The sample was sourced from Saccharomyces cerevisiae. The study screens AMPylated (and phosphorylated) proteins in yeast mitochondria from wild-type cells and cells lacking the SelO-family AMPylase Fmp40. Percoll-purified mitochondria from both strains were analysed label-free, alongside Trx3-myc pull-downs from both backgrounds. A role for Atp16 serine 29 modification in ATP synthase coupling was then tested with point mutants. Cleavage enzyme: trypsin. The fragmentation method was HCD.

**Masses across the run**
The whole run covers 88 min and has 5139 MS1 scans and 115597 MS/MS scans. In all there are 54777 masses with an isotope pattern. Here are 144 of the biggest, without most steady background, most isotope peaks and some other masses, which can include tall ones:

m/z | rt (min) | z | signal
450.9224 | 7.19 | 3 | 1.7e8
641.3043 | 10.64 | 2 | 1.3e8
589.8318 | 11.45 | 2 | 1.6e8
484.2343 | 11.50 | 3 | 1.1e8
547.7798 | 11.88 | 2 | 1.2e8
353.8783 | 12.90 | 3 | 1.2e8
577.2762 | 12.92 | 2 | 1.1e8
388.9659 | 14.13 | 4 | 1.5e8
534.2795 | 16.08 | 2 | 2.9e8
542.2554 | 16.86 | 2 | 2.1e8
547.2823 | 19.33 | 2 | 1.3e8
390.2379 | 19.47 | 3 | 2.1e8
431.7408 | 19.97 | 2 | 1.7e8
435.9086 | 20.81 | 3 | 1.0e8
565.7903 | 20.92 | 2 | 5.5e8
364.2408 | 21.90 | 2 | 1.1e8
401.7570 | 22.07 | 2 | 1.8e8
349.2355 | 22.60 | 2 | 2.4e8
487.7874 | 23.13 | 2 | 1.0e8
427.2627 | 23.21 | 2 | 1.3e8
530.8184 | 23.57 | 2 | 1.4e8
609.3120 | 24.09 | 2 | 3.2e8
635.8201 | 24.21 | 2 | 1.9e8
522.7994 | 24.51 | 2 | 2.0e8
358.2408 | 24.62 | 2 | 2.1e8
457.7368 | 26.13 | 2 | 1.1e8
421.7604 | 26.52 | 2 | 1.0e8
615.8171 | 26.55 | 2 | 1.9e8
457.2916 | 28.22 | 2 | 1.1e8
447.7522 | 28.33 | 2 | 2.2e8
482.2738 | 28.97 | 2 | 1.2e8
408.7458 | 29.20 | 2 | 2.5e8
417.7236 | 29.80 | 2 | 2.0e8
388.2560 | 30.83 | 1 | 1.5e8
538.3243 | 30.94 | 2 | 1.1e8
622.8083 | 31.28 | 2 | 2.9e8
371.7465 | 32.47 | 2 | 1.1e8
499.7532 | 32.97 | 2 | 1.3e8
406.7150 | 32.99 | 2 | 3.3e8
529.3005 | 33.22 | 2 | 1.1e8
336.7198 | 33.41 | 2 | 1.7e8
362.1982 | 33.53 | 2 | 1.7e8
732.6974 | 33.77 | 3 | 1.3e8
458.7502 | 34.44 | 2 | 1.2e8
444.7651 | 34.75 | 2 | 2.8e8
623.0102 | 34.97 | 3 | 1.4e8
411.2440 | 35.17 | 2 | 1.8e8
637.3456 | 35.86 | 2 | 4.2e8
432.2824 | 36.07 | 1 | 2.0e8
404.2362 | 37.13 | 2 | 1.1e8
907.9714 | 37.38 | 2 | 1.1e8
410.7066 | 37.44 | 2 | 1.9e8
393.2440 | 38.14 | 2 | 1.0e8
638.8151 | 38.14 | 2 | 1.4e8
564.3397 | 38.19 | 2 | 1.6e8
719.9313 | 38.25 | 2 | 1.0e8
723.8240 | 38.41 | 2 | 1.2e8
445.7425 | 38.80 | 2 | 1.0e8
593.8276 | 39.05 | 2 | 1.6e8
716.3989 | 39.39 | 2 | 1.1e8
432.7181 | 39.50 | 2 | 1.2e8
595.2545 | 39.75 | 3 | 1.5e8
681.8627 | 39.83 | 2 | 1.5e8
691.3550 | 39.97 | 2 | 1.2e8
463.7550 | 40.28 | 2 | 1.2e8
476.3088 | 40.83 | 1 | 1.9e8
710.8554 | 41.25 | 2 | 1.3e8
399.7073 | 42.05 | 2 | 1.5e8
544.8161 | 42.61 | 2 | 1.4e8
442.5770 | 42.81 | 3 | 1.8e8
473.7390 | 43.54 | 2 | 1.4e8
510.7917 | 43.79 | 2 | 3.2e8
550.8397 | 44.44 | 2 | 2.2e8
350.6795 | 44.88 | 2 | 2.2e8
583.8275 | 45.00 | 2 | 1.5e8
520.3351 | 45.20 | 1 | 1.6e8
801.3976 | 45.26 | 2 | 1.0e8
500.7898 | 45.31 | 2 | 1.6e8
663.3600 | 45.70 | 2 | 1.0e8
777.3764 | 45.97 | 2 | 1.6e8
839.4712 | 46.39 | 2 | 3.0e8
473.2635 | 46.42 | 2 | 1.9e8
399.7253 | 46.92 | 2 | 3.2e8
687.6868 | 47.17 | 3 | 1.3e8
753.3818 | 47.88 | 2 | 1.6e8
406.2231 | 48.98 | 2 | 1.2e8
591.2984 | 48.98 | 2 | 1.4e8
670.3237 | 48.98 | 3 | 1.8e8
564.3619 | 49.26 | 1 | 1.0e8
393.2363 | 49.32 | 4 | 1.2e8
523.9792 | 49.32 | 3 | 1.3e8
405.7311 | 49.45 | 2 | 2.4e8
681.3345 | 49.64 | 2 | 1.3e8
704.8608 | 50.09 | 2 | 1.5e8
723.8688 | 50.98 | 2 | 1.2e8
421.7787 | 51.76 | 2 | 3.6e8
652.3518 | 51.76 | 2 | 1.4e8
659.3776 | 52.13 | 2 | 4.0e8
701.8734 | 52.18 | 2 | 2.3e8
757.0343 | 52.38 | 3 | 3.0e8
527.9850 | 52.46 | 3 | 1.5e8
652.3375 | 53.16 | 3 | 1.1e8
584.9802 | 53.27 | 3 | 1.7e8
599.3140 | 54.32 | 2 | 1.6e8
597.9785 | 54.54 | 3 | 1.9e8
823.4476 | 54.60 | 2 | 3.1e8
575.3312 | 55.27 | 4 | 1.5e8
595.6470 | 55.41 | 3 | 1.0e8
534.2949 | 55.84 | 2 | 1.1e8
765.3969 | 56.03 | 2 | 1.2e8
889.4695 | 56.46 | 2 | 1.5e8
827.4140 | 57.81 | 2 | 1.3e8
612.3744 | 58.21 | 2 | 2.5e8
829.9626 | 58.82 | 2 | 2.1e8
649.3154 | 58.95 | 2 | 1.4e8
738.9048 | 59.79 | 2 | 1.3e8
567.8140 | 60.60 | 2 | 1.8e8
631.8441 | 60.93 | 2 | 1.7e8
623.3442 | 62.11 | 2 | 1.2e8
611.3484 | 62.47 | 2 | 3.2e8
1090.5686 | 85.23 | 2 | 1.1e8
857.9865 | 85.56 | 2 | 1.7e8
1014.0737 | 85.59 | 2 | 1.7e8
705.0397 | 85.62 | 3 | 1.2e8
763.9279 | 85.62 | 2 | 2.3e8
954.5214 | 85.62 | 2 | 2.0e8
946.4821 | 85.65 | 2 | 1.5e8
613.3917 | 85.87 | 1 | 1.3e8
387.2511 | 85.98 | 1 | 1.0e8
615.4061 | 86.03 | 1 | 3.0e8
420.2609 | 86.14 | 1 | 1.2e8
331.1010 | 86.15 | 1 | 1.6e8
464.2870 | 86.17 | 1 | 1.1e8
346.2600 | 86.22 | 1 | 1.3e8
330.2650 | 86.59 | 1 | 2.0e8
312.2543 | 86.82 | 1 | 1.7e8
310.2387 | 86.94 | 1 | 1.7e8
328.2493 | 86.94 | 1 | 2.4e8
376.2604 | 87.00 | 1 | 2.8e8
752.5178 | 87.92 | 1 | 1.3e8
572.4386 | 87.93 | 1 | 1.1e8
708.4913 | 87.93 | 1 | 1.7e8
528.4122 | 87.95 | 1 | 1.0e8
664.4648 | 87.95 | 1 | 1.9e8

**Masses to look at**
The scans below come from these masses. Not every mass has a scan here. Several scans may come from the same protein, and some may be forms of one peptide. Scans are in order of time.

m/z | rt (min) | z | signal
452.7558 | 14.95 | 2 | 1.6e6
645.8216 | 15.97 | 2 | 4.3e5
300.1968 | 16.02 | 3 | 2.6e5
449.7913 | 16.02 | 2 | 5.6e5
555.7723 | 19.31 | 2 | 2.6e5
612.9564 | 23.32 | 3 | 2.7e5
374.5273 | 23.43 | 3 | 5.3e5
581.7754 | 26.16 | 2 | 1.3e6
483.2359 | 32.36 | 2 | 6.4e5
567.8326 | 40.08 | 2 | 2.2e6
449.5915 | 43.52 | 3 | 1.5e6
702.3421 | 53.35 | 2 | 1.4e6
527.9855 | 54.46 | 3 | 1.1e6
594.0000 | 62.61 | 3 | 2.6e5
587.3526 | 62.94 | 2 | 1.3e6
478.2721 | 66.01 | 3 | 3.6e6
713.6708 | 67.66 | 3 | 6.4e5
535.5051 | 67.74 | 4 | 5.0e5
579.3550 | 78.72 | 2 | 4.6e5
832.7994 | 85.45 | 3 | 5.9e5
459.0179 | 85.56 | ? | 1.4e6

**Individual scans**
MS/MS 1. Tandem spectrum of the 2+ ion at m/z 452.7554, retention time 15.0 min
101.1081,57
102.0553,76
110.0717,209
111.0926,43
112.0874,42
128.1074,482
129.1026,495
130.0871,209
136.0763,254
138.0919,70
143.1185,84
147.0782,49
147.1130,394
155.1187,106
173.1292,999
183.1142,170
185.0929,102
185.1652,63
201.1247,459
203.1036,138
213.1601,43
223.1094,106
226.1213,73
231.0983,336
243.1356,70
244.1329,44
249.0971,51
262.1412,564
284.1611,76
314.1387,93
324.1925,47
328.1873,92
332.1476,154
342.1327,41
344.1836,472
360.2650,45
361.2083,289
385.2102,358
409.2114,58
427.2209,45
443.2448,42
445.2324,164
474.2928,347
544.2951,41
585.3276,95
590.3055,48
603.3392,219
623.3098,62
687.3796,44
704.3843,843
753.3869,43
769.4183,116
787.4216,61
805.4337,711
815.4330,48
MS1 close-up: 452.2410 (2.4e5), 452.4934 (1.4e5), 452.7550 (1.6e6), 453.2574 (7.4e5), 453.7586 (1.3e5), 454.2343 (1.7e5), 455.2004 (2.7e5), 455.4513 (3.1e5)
Peak identities:
| m/z | ion |
|---|---|
| 173.1292 | a2 |
| 704.3843 | y6 |
| 805.4337 | y7 |
| 262.1412 | y2 |
| 129.1026 | y1-18 |
| 344.1836 | y3-17 |
| 201.1247 | b2 |
| 147.1130 | y1 |
| 474.2928 | y4 |
| 231.0983 | int(TE) |
| 361.2083 | y3 |
| 603.3392 | y5 |
| 130.0871 | y1-17 |
| 183.1142 | b2-18 |
| 445.2324 | int(TTEL) |
| 332.1476 | int(TTE) |
| 203.1036 | int(TT) |
| 185.0929 | int(TT-18) |
| 585.3276 | y5-18 |
| 328.1873 | int(LVD) |
| 102.0553 | imm E |
| 284.1611 | b3-18 |
| 243.1356 | int(EL) |
| 185.1652 | int(LV-28) |
| 787.4216 | y7-18 |
| 101.1081 | imm K |
| 244.1329 | y2-18 |
| 213.1601 | int(LV) |
| 544.2951 | b5 |
Sequence: VTTELVDK - 0.99
Protein: rRNA methyltransferase 1, mitochondrial (MRM1, P25270)

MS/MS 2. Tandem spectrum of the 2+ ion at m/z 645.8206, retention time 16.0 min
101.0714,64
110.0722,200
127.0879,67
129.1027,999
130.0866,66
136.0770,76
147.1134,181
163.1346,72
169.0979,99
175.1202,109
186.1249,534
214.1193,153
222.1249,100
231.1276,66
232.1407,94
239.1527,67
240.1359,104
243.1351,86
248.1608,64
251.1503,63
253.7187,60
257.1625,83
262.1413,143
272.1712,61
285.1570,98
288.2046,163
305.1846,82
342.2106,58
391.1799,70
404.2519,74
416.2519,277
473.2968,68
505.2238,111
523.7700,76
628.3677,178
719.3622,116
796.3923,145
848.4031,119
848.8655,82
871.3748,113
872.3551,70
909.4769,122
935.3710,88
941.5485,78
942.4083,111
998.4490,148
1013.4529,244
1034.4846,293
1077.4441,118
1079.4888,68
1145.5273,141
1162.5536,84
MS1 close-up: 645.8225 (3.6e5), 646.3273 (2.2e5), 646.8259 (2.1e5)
Peak identities:
| m/z | ion |
|---|---|
| 129.1027 | y1-18 |
| 1034.4846 | y8 |
| 147.1134 | y1 |
| 262.1413 | y2 |
| 1145.5273 | y9-17 |
| 848.4031 | y7 |
| 719.3622 | y6 |
| 505.2238 | y4 |
| 240.1359 | b2-17 |
| 1162.5536 | y9 |
| 257.1625 | b2 |
| 391.1799 | y3 |
| 239.1527 | b2-18 |
| 130.0866 | y1-17 |
| 101.0714 | imm Q |
Sequence: KQWETLNEDK - 0.99
Protein: rRNA methyltransferase 1, mitochondrial (MRM1, P25270)

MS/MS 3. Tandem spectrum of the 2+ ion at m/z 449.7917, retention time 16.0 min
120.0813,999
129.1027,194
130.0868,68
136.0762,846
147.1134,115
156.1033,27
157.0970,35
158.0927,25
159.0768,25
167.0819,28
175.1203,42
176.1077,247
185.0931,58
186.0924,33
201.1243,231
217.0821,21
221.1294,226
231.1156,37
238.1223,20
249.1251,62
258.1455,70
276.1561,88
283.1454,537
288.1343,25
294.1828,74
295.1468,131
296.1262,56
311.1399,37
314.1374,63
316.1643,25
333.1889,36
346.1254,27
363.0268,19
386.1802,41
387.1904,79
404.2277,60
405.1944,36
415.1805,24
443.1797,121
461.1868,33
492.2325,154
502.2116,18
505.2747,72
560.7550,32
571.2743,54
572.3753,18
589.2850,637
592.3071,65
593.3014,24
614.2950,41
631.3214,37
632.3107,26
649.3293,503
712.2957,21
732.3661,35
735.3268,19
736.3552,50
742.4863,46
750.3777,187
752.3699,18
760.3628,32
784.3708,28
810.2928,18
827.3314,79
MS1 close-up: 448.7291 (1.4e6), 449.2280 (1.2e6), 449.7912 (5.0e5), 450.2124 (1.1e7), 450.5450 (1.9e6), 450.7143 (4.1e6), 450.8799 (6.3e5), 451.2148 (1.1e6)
Peak identities:
| m/z | ion |
|---|---|
| 129.1027 | a2 |
| 147.1134 | y1 |
| 130.0868 | y1-17 |
| 742.4863 | y7 |
| 157.0970 | b2 |
| 572.3753 | y5 |
Sequence: GVGLSPLKK - 0.90
Protein: Glutamate--tRNA ligase, mitochondrial (MSE1, P48525)

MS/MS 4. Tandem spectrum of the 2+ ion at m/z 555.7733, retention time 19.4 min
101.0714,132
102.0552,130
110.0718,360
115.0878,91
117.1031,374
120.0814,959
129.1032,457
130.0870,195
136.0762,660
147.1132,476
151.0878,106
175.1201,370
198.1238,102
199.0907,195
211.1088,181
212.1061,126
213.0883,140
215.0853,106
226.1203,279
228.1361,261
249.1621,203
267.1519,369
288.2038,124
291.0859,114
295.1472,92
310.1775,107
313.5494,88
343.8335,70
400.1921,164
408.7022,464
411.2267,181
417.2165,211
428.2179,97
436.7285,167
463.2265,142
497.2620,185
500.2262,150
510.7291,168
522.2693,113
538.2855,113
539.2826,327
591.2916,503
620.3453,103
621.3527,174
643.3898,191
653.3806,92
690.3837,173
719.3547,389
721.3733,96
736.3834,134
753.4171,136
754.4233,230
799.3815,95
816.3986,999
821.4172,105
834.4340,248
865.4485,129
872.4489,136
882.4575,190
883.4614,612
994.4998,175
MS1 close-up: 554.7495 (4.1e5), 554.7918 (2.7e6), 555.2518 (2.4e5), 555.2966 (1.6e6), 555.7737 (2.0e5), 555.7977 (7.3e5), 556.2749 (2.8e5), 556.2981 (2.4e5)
Peak identities:
| m/z | ion |
|---|---|
| 816.3986 | y7 |
| 120.0814 | imm F |
| 591.2916 | y5 |
| 408.7022 | y7^2 |
| 719.3547 | y6 |
| 175.1201 | y1 |
| 267.1519 | a2 |
| 400.1921 | y7-17^2 |
| 463.2265 | y4 |
| 101.0714 | imm Q |
| 799.3815 | y7-17 |
| 295.1472 | b2 |
Sequence: FFPQQSNSR - 0.99
Protein: rRNA methyltransferase 1, mitochondrial (MRM1, P25270)

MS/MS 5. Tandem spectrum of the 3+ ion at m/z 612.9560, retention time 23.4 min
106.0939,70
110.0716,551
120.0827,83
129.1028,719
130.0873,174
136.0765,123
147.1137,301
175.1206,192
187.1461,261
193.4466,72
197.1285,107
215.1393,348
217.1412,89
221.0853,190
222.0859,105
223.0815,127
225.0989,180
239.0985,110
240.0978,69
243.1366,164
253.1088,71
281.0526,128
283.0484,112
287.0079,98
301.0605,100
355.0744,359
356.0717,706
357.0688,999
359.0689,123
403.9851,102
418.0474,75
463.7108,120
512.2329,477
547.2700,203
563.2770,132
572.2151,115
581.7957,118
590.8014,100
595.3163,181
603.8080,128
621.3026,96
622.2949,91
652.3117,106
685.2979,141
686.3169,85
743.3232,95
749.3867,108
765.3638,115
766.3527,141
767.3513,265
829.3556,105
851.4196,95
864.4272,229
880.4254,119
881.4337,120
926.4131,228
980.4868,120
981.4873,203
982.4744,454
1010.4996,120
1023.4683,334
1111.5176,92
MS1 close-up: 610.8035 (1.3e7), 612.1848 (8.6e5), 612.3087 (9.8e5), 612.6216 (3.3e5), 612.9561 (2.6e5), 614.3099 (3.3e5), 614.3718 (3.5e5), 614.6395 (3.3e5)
Peak identities:
| m/z | ion |
|---|---|
| 110.0716 | imm H |
| 512.2329 | y9^2 |
| 1023.4683 | y9 |
| 926.4131 | y8 |
| 175.1206 | y1 |
| 225.0989 | b2 |
| 685.2979 | b6 |
| 136.0765 | imm Y |
| 463.7108 | y8^2 |
| 572.2151 | b5 |
| 829.3556 | y7 |
| 222.0859 | b4^2 |
| 621.3026 | b6-64 |
Sequence: HSAM[Oxidation]ELKPPSMASYDR selected as M+1 - 0.99
Protein: Glutamate--tRNA ligase, mitochondrial (MSE1, P48525)

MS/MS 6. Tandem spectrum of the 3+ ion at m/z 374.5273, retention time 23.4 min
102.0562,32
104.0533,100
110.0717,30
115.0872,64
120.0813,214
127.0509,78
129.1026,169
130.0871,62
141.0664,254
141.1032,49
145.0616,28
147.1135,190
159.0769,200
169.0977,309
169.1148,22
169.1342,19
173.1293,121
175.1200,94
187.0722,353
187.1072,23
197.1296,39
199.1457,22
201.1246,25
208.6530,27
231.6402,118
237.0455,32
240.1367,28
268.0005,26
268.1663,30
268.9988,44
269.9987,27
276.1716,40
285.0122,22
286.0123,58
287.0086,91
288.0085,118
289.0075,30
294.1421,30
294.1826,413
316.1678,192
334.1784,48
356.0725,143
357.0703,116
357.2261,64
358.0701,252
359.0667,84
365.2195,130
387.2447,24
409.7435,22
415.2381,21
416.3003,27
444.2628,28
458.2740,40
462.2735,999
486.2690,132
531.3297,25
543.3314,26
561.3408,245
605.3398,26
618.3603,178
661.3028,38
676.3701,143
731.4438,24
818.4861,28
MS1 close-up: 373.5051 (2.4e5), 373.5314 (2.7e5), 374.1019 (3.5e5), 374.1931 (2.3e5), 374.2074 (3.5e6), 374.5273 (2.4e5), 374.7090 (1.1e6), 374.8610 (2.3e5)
Peak identities:
| m/z | ion |
|---|---|
| 618.3603 | y5 |
| 104.0533 | imm M |
| 175.1200 | y1 |
| 357.2261 | y6-18^2 |
| 145.0616 | a2 |
| 818.4861 | y7 |
| 416.3003 | y3 |
| 208.6530 | y3^2 |
| 531.3297 | y4 |
| 731.4438 | y6 |
| 409.7435 | y7^2 |
Sequence: GDMSISDLKR - 0.90
Protein: Glutamate--tRNA ligase, mitochondrial (MSE1, P48525)
Further peaks fit a co-eluting peptide: ADVPAFK (2+), giving y1 147.1135, b2 187.0722, y2 294.1826, y3 365.2195, y4 462.2735, y5 561.3408, y6 676.3701

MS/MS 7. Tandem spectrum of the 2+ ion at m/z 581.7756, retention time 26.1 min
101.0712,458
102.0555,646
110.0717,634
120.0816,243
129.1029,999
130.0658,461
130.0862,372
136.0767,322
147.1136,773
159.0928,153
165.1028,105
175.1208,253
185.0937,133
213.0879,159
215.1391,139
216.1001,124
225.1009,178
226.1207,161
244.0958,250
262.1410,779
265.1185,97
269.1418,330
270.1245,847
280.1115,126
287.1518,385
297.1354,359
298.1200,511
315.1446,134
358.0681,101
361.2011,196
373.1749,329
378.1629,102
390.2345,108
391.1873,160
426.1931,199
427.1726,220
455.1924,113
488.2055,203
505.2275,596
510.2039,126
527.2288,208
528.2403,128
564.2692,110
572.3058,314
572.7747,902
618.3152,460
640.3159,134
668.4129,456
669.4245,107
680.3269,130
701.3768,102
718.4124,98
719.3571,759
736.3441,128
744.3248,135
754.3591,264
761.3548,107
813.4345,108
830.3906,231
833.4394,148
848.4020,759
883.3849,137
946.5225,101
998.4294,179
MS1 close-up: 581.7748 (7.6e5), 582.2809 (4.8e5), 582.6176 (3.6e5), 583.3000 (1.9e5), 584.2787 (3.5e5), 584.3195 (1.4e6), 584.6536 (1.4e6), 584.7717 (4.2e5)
Against scan 2, this peptide measures about 128.09 Da lighter. Recurring here: that scan's y1, y2, y3, y4, y6 and y7.
Peak identities:
| m/z | ion |
|---|---|
| 129.1029 | y1-18 |
| 572.7747 | prec-18^2 |
| 262.1410 | y2 |
| 147.1136 | y1 |
| 719.3571 | y6 |
| 848.4020 | y7 |
| 102.0555 | imm E |
| 505.2275 | y4 |
| 298.1200 | b2-17 |
| 618.3152 | y5 |
| 101.0712 | a1 |
| 287.1518 | a2 |
| 130.0862 | y1-17 |
| 297.1354 | b2-18 |
| 373.1749 | y3-18 |
| 754.3591 | b6-18 |
| 244.0958 | int(NE) |
| 830.3906 | y7-18 |
| 527.2288 | b4-18 |
| 488.2055 | y4-17 |
| 998.4294 | b8-18 |
| 391.1873 | y3 |
| 159.0928 | imm W |
| 215.1391 | int(TL) |
| 883.3849 | b7-18 |
| 640.3159 | b5-18 |
| 315.1446 | b2 |
| 216.1001 | int(NE-28) |
Sequence: QWETLNEDK - 0.99
Protein: rRNA methyltransferase 1, mitochondrial (MRM1, P25270)

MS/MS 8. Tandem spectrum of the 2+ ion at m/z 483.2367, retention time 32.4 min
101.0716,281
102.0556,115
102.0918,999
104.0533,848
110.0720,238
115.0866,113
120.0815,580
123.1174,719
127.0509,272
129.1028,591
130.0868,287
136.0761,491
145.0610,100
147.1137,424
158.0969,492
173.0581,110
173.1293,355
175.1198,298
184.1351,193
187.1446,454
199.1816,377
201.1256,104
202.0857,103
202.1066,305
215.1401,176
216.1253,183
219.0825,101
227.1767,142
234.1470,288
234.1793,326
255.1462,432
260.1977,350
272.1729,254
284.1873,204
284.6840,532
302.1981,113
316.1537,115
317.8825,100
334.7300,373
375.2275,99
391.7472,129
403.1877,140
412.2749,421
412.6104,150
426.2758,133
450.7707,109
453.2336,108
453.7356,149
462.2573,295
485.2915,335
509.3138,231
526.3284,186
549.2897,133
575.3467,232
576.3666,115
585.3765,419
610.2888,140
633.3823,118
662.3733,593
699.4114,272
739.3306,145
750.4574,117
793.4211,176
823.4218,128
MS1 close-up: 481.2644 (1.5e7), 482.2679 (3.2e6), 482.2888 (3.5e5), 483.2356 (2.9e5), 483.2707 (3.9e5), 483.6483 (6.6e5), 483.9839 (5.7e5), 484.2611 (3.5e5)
Relative to scan 6, the neutral mass is about 156.10 Da lighter. Moved by the same mass: that scan's y3 to 260.1977 (y2 here), y4 to 375.2275 (y3 here), y5 to 462.2573 (y4 here), y6 to 575.3467 (y5 here), y7 to 662.3733 (y6 here).
Peak identities:
| m/z | ion |
|---|---|
| 104.0533 | imm M |
| 662.3733 | y6 |
| 129.1028 | y1-18 |
| 147.1137 | y1 |
| 260.1977 | y2 |
| 462.2573 | y4 |
| 130.0868 | y1-17 |
| 575.3467 | y5 |
| 793.4211 | y7 |
| 173.0581 | b2 |
| 145.0610 | a2 |
| 375.2275 | y3 |
Sequence: GDMSISDLK - 0.99
Protein: Glutamate--tRNA ligase, mitochondrial (MSE1, P48525)

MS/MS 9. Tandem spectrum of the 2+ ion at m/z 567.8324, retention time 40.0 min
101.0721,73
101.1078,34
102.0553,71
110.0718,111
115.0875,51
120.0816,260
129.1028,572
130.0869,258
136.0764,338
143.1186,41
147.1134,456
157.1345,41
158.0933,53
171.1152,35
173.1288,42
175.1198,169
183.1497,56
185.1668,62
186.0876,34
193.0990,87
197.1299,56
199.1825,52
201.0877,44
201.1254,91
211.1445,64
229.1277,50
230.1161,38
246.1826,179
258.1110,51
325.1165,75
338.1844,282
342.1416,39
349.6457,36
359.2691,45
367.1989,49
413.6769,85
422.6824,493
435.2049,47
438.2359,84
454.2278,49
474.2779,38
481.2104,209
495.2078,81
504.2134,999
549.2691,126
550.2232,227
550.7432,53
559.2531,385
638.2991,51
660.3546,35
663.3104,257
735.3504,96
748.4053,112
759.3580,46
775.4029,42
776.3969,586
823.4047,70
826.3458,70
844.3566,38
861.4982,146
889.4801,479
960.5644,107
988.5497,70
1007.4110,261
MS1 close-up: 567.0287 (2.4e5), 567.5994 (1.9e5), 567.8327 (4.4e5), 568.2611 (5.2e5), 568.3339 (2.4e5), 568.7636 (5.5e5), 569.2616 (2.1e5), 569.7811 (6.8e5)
Peak identities:
| m/z | ion |
|---|---|
| 776.3969 | b6 |
| 129.1028 | y1-18 |
| 889.4801 | b7 |
| 147.1134 | y1 |
| 136.0764 | imm Y |
| 130.0869 | y1-17 |
| 663.3104 | b5 |
| 550.2232 | b4 |
| 246.1826 | y2 |
| 748.4053 | a6 |
| 988.5497 | b8 |
| 435.2049 | b3 |
| 359.2691 | y3 |
| 101.1078 | imm K |
Sequence: RYDDLILVK - 0.99
Protein: Glutamate--tRNA ligase, mitochondrial (MSE1, P48525)

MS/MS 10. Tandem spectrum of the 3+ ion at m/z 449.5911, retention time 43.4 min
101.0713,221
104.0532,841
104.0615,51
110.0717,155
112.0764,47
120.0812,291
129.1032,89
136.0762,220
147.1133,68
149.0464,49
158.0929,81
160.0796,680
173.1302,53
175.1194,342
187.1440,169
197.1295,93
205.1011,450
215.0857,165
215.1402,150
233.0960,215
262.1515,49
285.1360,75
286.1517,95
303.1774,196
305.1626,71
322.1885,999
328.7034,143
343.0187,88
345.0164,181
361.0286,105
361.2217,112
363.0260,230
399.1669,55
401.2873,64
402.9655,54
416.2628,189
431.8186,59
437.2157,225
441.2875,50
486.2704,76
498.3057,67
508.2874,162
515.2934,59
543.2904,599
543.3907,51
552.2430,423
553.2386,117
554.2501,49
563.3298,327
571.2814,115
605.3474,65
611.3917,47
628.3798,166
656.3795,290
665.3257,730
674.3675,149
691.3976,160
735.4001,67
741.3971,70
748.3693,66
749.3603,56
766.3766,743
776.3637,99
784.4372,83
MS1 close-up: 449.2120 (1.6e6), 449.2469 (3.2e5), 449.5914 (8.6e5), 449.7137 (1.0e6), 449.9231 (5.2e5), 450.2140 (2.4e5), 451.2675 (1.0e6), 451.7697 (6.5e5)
Peak identities:
| m/z | ion |
|---|---|
| 543.2904 | b5 |
| 175.1194 | y1 |
| 563.3298 | y4 |
| 120.0812 | imm F |
| 656.3795 | b6 |
| 101.0713 | imm Q |
| 303.1774 | y2 |
| 416.2628 | y3 |
| 628.3798 | a6 |
| 691.3976 | y5 |
| 674.3675 | y5-17 |
| 286.1517 | y2-17 |
| 784.4372 | b7 |
| 158.0929 | y1-17 |
| 486.2704 | b4 |
| 515.2934 | a5 |
Sequence: RLSEGLQFLQR - 0.99
Protein: Glutamate--tRNA ligase, mitochondrial (MSE1, P48525)

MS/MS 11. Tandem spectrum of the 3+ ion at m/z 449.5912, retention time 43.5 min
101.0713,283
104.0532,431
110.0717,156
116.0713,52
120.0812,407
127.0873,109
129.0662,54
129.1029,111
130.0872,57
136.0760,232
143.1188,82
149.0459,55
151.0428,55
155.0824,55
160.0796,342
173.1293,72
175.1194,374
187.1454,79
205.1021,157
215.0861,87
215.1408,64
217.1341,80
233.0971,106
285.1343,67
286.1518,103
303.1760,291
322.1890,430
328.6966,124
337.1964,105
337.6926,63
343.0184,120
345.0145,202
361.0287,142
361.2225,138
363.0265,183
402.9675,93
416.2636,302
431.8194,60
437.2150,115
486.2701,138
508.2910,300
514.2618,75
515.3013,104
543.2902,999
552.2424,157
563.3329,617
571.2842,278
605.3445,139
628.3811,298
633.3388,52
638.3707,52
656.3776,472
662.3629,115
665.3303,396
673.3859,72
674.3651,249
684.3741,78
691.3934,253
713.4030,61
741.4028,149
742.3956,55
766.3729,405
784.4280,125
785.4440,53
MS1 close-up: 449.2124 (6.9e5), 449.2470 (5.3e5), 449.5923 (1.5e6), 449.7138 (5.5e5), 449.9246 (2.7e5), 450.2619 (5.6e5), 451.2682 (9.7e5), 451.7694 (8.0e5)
Same precursor as scan 10 and at about the same time. The peaks in common include scan 10's b5, b6, b7, y1, y2, y3, y4 and y5.
Peak identities:
| m/z | ion |
|---|---|
| 543.2902 | b5 |
| 563.3329 | y4 |
| 656.3776 | b6 |
| 120.0812 | imm F |
| 175.1194 | y1 |
| 416.2636 | y3 |
| 628.3811 | a6 |
| 303.1760 | y2 |
| 101.0713 | imm Q |
| 691.3934 | y5 |
| 674.3651 | y5-17 |
| 486.2701 | b4 |
| 784.4280 | b7 |
| 127.0873 | b2-17^2 |
| 286.1518 | y2-17 |
| 638.3707 | b6-18 |
Sequence: RLSEGLQFLQR - 0.99
Protein: Glutamate--tRNA ligase, mitochondrial (MSE1, P48525)
Further peaks fit a co-eluting peptide: ERLDGLGPFVSR (3+), giving y3 361.2225, y4 508.2910, b4 514.2618, b5 571.2842, y5 605.3445, y6 662.3629, b6 684.3741

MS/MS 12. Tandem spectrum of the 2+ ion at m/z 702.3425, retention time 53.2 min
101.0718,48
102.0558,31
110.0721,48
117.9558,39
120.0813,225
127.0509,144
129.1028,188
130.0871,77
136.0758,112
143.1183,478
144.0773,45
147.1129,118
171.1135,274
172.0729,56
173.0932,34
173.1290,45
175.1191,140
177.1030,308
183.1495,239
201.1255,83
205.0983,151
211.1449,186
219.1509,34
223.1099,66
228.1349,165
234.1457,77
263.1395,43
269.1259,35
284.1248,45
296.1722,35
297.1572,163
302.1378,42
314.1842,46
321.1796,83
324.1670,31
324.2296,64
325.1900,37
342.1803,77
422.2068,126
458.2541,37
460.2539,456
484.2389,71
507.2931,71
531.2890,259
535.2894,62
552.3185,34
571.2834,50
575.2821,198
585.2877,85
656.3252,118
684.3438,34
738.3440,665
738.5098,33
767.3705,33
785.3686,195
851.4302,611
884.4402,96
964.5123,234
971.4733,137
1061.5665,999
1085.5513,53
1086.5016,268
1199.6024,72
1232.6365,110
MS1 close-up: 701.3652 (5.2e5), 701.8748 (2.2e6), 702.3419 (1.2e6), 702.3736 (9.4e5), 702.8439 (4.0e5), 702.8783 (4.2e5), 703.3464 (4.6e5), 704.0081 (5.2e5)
Peak identities:
| m/z | ion |
|---|---|
| 177.1030 | a2 |
| 1086.5016 | y10 |
| 120.0813 | imm F |
| 785.3686 | y7 |
| 129.1028 | y1-18 |
| 205.0983 | b2 |
| 971.4733 | y9 |
| 147.1129 | y1 |
| 656.3252 | y6 |
| 136.0758 | imm Y |
| 884.4402 | y8 |
| 585.2877 | y5 |
| 321.1796 | y3 |
| 130.0871 | y1-17 |
| 234.1457 | y2 |
| 1199.6024 | y11 |
| 484.2389 | y4 |
| 284.1248 | int(DSV-18) |
| 302.1378 | int(DSV) |
| 767.3705 | y7-18 |
| 102.0558 | imm E |
Sequence: GFIDSVEATYSSK - 0.99
Protein: MIOREX complex component 1 (MRX1, P40050)
Further peaks fit a co-eluting peptide: GLGNPLLYDGVER (2+), giving b2 171.1135, y1 175.1191, b3 228.1349, b4 342.1803, y4 460.2539, b6 552.3185, y5 575.2821, y6 738.3440, y7 851.4302, y8 964.5123, y9 1061.5665, y11 1232.6365

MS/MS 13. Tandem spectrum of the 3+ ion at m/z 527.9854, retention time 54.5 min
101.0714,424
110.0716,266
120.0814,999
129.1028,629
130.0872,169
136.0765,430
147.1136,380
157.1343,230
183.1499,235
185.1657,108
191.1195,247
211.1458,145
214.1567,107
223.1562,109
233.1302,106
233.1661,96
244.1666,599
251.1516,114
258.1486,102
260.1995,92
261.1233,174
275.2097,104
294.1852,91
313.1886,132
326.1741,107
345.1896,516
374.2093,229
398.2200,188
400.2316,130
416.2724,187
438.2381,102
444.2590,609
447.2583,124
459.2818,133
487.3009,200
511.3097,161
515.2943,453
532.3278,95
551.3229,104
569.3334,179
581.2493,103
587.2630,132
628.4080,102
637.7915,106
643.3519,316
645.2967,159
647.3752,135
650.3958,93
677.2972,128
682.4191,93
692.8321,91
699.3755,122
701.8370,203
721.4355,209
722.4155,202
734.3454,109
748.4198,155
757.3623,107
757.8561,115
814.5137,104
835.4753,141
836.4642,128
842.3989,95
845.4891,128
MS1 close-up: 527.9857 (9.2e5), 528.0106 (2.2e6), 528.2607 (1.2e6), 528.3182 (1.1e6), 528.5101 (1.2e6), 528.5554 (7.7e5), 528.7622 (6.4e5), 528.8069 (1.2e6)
Peak identities:
| m/z | ion |
|---|---|
| 120.0814 | imm F |
| 129.1028 | y1-18 |
| 147.1136 | y1 |
| 110.0716 | imm H |
| 721.4355 | b6 |
| 398.2200 | b3 |
| 130.0872 | y1-17 |
| 511.3097 | b4 |
| 748.4198 | y7 |
| 647.3752 | y6 |
| 459.2818 | b8-18^2 |
| 447.2583 | y4 |
| 275.2097 | y2 |
| 258.1486 | int(TVG) |
| 233.1661 | a2 |
Sequence: FIHIPLLTTVGDKK - 0.99
Protein: Glutamate--tRNA ligase, mitochondrial (MSE1, P48525)

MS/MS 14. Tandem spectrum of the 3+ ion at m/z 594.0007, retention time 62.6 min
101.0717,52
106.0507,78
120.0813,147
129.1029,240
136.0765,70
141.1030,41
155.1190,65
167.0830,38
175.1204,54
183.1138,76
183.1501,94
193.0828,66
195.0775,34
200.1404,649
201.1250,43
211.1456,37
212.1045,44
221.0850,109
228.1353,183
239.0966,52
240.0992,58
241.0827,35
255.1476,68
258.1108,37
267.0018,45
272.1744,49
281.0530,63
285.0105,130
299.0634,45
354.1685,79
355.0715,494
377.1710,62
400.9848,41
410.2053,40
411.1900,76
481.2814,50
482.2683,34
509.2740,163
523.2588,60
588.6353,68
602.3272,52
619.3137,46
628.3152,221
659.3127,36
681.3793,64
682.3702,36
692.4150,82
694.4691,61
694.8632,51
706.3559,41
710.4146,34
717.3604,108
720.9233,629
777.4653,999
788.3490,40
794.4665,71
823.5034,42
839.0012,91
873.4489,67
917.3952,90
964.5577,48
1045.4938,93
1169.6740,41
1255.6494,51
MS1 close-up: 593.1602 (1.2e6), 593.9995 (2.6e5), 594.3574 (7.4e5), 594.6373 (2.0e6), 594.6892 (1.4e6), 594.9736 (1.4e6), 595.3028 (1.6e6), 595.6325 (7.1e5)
Peak identities:
| m/z | ion |
|---|---|
| 120.0813 | imm F |
| 717.3604 | y6 |
| 794.4665 | b6 |
| 136.0765 | imm Y |
| 873.4489 | y8 |
| 681.3793 | b5 |
| 175.1204 | y1 |
| 602.3272 | y5 |
| 101.0717 | imm Q |
| 964.5577 | b8 |
| 682.3702 | y12^2 |
Sequence: RLFYTILGVN[Deamidated]GEQLR - 0.75; alternatively other - 0.25
Protein: MIOREX complex component 1 (MRX1, P40050), if the peptide is right

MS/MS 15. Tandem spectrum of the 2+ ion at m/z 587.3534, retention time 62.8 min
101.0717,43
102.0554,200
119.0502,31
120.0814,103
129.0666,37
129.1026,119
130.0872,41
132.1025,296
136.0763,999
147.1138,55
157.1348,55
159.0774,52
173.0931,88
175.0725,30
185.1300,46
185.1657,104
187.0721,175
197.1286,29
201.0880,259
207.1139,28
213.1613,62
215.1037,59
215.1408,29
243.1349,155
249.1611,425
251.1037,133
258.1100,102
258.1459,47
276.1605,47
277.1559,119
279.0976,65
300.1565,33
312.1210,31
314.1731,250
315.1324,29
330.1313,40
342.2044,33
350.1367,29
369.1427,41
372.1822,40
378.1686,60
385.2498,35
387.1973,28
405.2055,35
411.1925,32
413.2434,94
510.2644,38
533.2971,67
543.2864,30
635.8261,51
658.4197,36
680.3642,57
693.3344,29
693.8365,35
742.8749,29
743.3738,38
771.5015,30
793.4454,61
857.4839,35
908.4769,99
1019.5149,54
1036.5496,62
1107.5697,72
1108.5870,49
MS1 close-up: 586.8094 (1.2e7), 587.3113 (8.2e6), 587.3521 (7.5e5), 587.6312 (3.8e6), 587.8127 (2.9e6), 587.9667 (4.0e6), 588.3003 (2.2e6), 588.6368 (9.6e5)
Peak identities:
| m/z | ion |
|---|---|
| 129.1026 | y1-18 |
| 157.1348 | a2 |
| 147.1138 | y1 |
| 185.1300 | b2 |
| 130.0872 | y1-17 |
| 658.4197 | y6 |
| 857.4839 | b8 |
| 771.5015 | y7 |
Sequence: IAAM[Oxidation]IDILGIK - 0.90
Protein: Glutamate--tRNA ligase, mitochondrial (MSE1, P48525)
Further peaks fit a co-eluting peptide: YLVDYAQDLFKEEK (3+), giving b2 277.1559, y4 533.2971, y5 680.3642, y6 793.4454, y7 908.4769, y9 1107.5697

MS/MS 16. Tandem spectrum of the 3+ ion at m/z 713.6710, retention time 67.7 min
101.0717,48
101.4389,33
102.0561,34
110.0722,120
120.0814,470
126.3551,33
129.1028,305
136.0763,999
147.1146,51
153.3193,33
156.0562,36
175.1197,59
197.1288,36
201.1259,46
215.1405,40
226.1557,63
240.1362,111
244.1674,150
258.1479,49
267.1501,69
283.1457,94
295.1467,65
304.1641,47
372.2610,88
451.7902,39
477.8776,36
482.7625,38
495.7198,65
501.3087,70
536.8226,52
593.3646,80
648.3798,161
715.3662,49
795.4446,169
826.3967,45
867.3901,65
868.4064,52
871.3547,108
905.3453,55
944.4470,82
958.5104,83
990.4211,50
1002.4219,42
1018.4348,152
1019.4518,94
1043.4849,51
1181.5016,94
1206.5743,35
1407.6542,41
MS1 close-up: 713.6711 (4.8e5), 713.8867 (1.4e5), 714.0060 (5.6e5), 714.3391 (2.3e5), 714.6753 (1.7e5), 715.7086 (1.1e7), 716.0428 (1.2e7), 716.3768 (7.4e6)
Peak identities:
| m/z | ion |
|---|---|
| 136.0763 | imm Y |
| 120.0814 | imm F |
| 129.1028 | y1-18 |
| 795.4446 | y6 |
| 648.3798 | y5 |
| 1018.4348 | b8 |
| 244.1674 | y2 |
| 110.0722 | imm H |
| 240.1362 | int(EK-18) |
| 871.3547 | b7 |
| 1181.5016 | b9 |
| 372.2610 | y3 |
| 958.5104 | y7 |
| 501.3087 | y4 |
| 267.1501 | int(FF-28) |
| 295.1467 | int(FF) |
| 226.1557 | y2-18 |
| 147.1146 | y1 |
| 258.1479 | int(EK) |
| 102.0561 | imm E |
Sequence: INDFHDEFYYFFEKPK - 0.99
Protein: Glutamate--tRNA ligase, mitochondrial (MSE1, P48525)

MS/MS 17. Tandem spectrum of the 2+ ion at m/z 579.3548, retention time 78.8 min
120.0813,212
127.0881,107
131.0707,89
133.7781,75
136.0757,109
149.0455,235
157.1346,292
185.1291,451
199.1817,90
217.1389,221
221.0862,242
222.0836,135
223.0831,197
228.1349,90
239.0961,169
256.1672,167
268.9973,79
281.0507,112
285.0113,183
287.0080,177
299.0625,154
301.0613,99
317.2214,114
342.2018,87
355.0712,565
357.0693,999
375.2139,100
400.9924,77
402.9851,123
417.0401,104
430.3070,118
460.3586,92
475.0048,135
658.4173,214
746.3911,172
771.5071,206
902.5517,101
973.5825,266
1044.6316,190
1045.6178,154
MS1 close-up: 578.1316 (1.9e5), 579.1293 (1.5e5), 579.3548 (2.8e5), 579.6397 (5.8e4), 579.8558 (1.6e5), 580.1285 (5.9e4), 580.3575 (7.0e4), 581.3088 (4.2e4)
Relative to scan 15, this peptide measures about 16.00 Da lighter. Recurring here: that scan's b2, y6 and y7.
Peak identities:
| m/z | ion |
|---|---|
| 185.1291 | b2 |
| 157.1346 | a2 |
| 973.5825 | y9 |
| 658.4173 | y6 |
| 771.5071 | y7 |
| 1044.6316 | y10 |
| 256.1672 | b3 |
| 430.3070 | y4 |
| 317.2214 | y3 |
| 902.5517 | y8 |
Sequence: IAAMIDILGIK - 0.99
Protein: Glutamate--tRNA ligase, mitochondrial (MSE1, P48525)

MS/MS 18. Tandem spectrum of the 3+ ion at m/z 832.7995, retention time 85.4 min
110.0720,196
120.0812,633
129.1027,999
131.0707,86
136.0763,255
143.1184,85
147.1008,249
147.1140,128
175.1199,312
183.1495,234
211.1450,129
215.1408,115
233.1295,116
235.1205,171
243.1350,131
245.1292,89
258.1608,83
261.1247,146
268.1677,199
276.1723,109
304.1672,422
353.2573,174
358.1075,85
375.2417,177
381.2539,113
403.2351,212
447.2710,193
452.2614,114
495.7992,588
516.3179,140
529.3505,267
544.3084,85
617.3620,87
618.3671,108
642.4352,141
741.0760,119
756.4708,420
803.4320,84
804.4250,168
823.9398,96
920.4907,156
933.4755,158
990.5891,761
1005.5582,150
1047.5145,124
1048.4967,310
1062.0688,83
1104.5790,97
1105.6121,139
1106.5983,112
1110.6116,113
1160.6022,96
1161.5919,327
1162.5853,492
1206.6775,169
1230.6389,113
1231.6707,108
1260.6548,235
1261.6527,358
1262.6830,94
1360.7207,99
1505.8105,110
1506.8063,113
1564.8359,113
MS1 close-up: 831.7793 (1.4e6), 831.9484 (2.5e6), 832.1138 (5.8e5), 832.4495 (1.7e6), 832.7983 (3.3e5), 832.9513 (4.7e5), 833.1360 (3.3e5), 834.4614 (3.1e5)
Peak identities:
| m/z | ion |
|---|---|
| 990.5891 | y9 |
| 120.0812 | imm F |
| 495.7992 | y9^2 |
| 756.4708 | y7 |
| 175.1199 | y1 |
| 529.3505 | y5 |
| 136.0763 | imm Y |
| 268.1677 | int(PLG) |
| 110.0720 | imm H |
| 447.2710 | y8^2 |
| 1206.6775 | y11 |
| 920.4907 | y16^2 |
| 1005.5582 | y18^2 |
| 642.4352 | y6 |
| 1105.6121 | y10 |
| 381.2539 | int(PLGL) |
| 1110.6116 | y20^2 |
| 1506.8063 | b13+i |
| 1505.8105 | b13 |
| 276.1723 | b2 |
| 1104.5790 | b20^2 |
| 544.3084 | y10-18^2 |
| 258.1608 | b2-18 |
| 1062.0688 | y19^2 |
Sequence: KFPLGLYLDEITDPHNIGAIIR selected as M+1 - 0.99
Protein: rRNA methyltransferase 1, mitochondrial (MRM1, P25270)

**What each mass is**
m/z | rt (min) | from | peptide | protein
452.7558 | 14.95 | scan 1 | VTTELVDK | MRM1
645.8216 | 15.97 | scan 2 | KQWETLNEDK | MRM1
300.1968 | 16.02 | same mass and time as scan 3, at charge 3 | GVGLSPLKK | MSE1
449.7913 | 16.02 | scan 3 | GVGLSPLKK | MSE1
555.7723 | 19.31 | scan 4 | FFPQQSNSR | MRM1
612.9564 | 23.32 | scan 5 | HSAM[Oxidation]ELKPPSMASYDR selected as M+1 | MSE1
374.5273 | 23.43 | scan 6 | GDMSISDLKR | MSE1
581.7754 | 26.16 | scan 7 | QWETLNEDK | MRM1
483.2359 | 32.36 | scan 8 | GDMSISDLK | MSE1
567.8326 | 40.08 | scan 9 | RYDDLILVK | MSE1
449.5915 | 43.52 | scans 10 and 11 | RLSEGLQFLQR | MSE1
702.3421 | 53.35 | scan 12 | GFIDSVEATYSSK | MRX1
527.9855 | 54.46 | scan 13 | FIHIPLLTTVGDKK | MSE1
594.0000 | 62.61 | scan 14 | RLFYTILGVN[Deamidated]GEQLR (uncertain) | MRX1, if the peptide is right
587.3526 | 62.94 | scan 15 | IAAM[Oxidation]IDILGIK | MSE1
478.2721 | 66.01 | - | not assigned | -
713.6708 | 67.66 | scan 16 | INDFHDEFYYFFEKPK | MSE1
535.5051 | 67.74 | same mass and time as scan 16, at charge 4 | INDFHDEFYYFFEKPK | MSE1
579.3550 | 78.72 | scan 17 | IAAMIDILGIK | MSE1
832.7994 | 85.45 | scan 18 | KFPLGLYLDEITDPHNIGAIIR selected as M+1 | MRM1
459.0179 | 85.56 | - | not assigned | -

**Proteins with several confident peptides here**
- Scans 1, 2, 4, 7 and 18: 5 peptides of rRNA methyltransferase 1, mitochondrial (MRM1, P25270). These scans cover residues 37-45, 47-56, 166-173 and 239-260 of its 412 residues.
- Scans 3, 5, 6, 8, 9, 10, 11, 13, 15, 16 and 17: 9 peptides of Glutamate--tRNA ligase, mitochondrial (MSE1, P48525). These scans cover residues 20-28, 152-167, 220-228, 278-291, 297-306, 420-435, 508-518 and 523-533 of its 536 residues.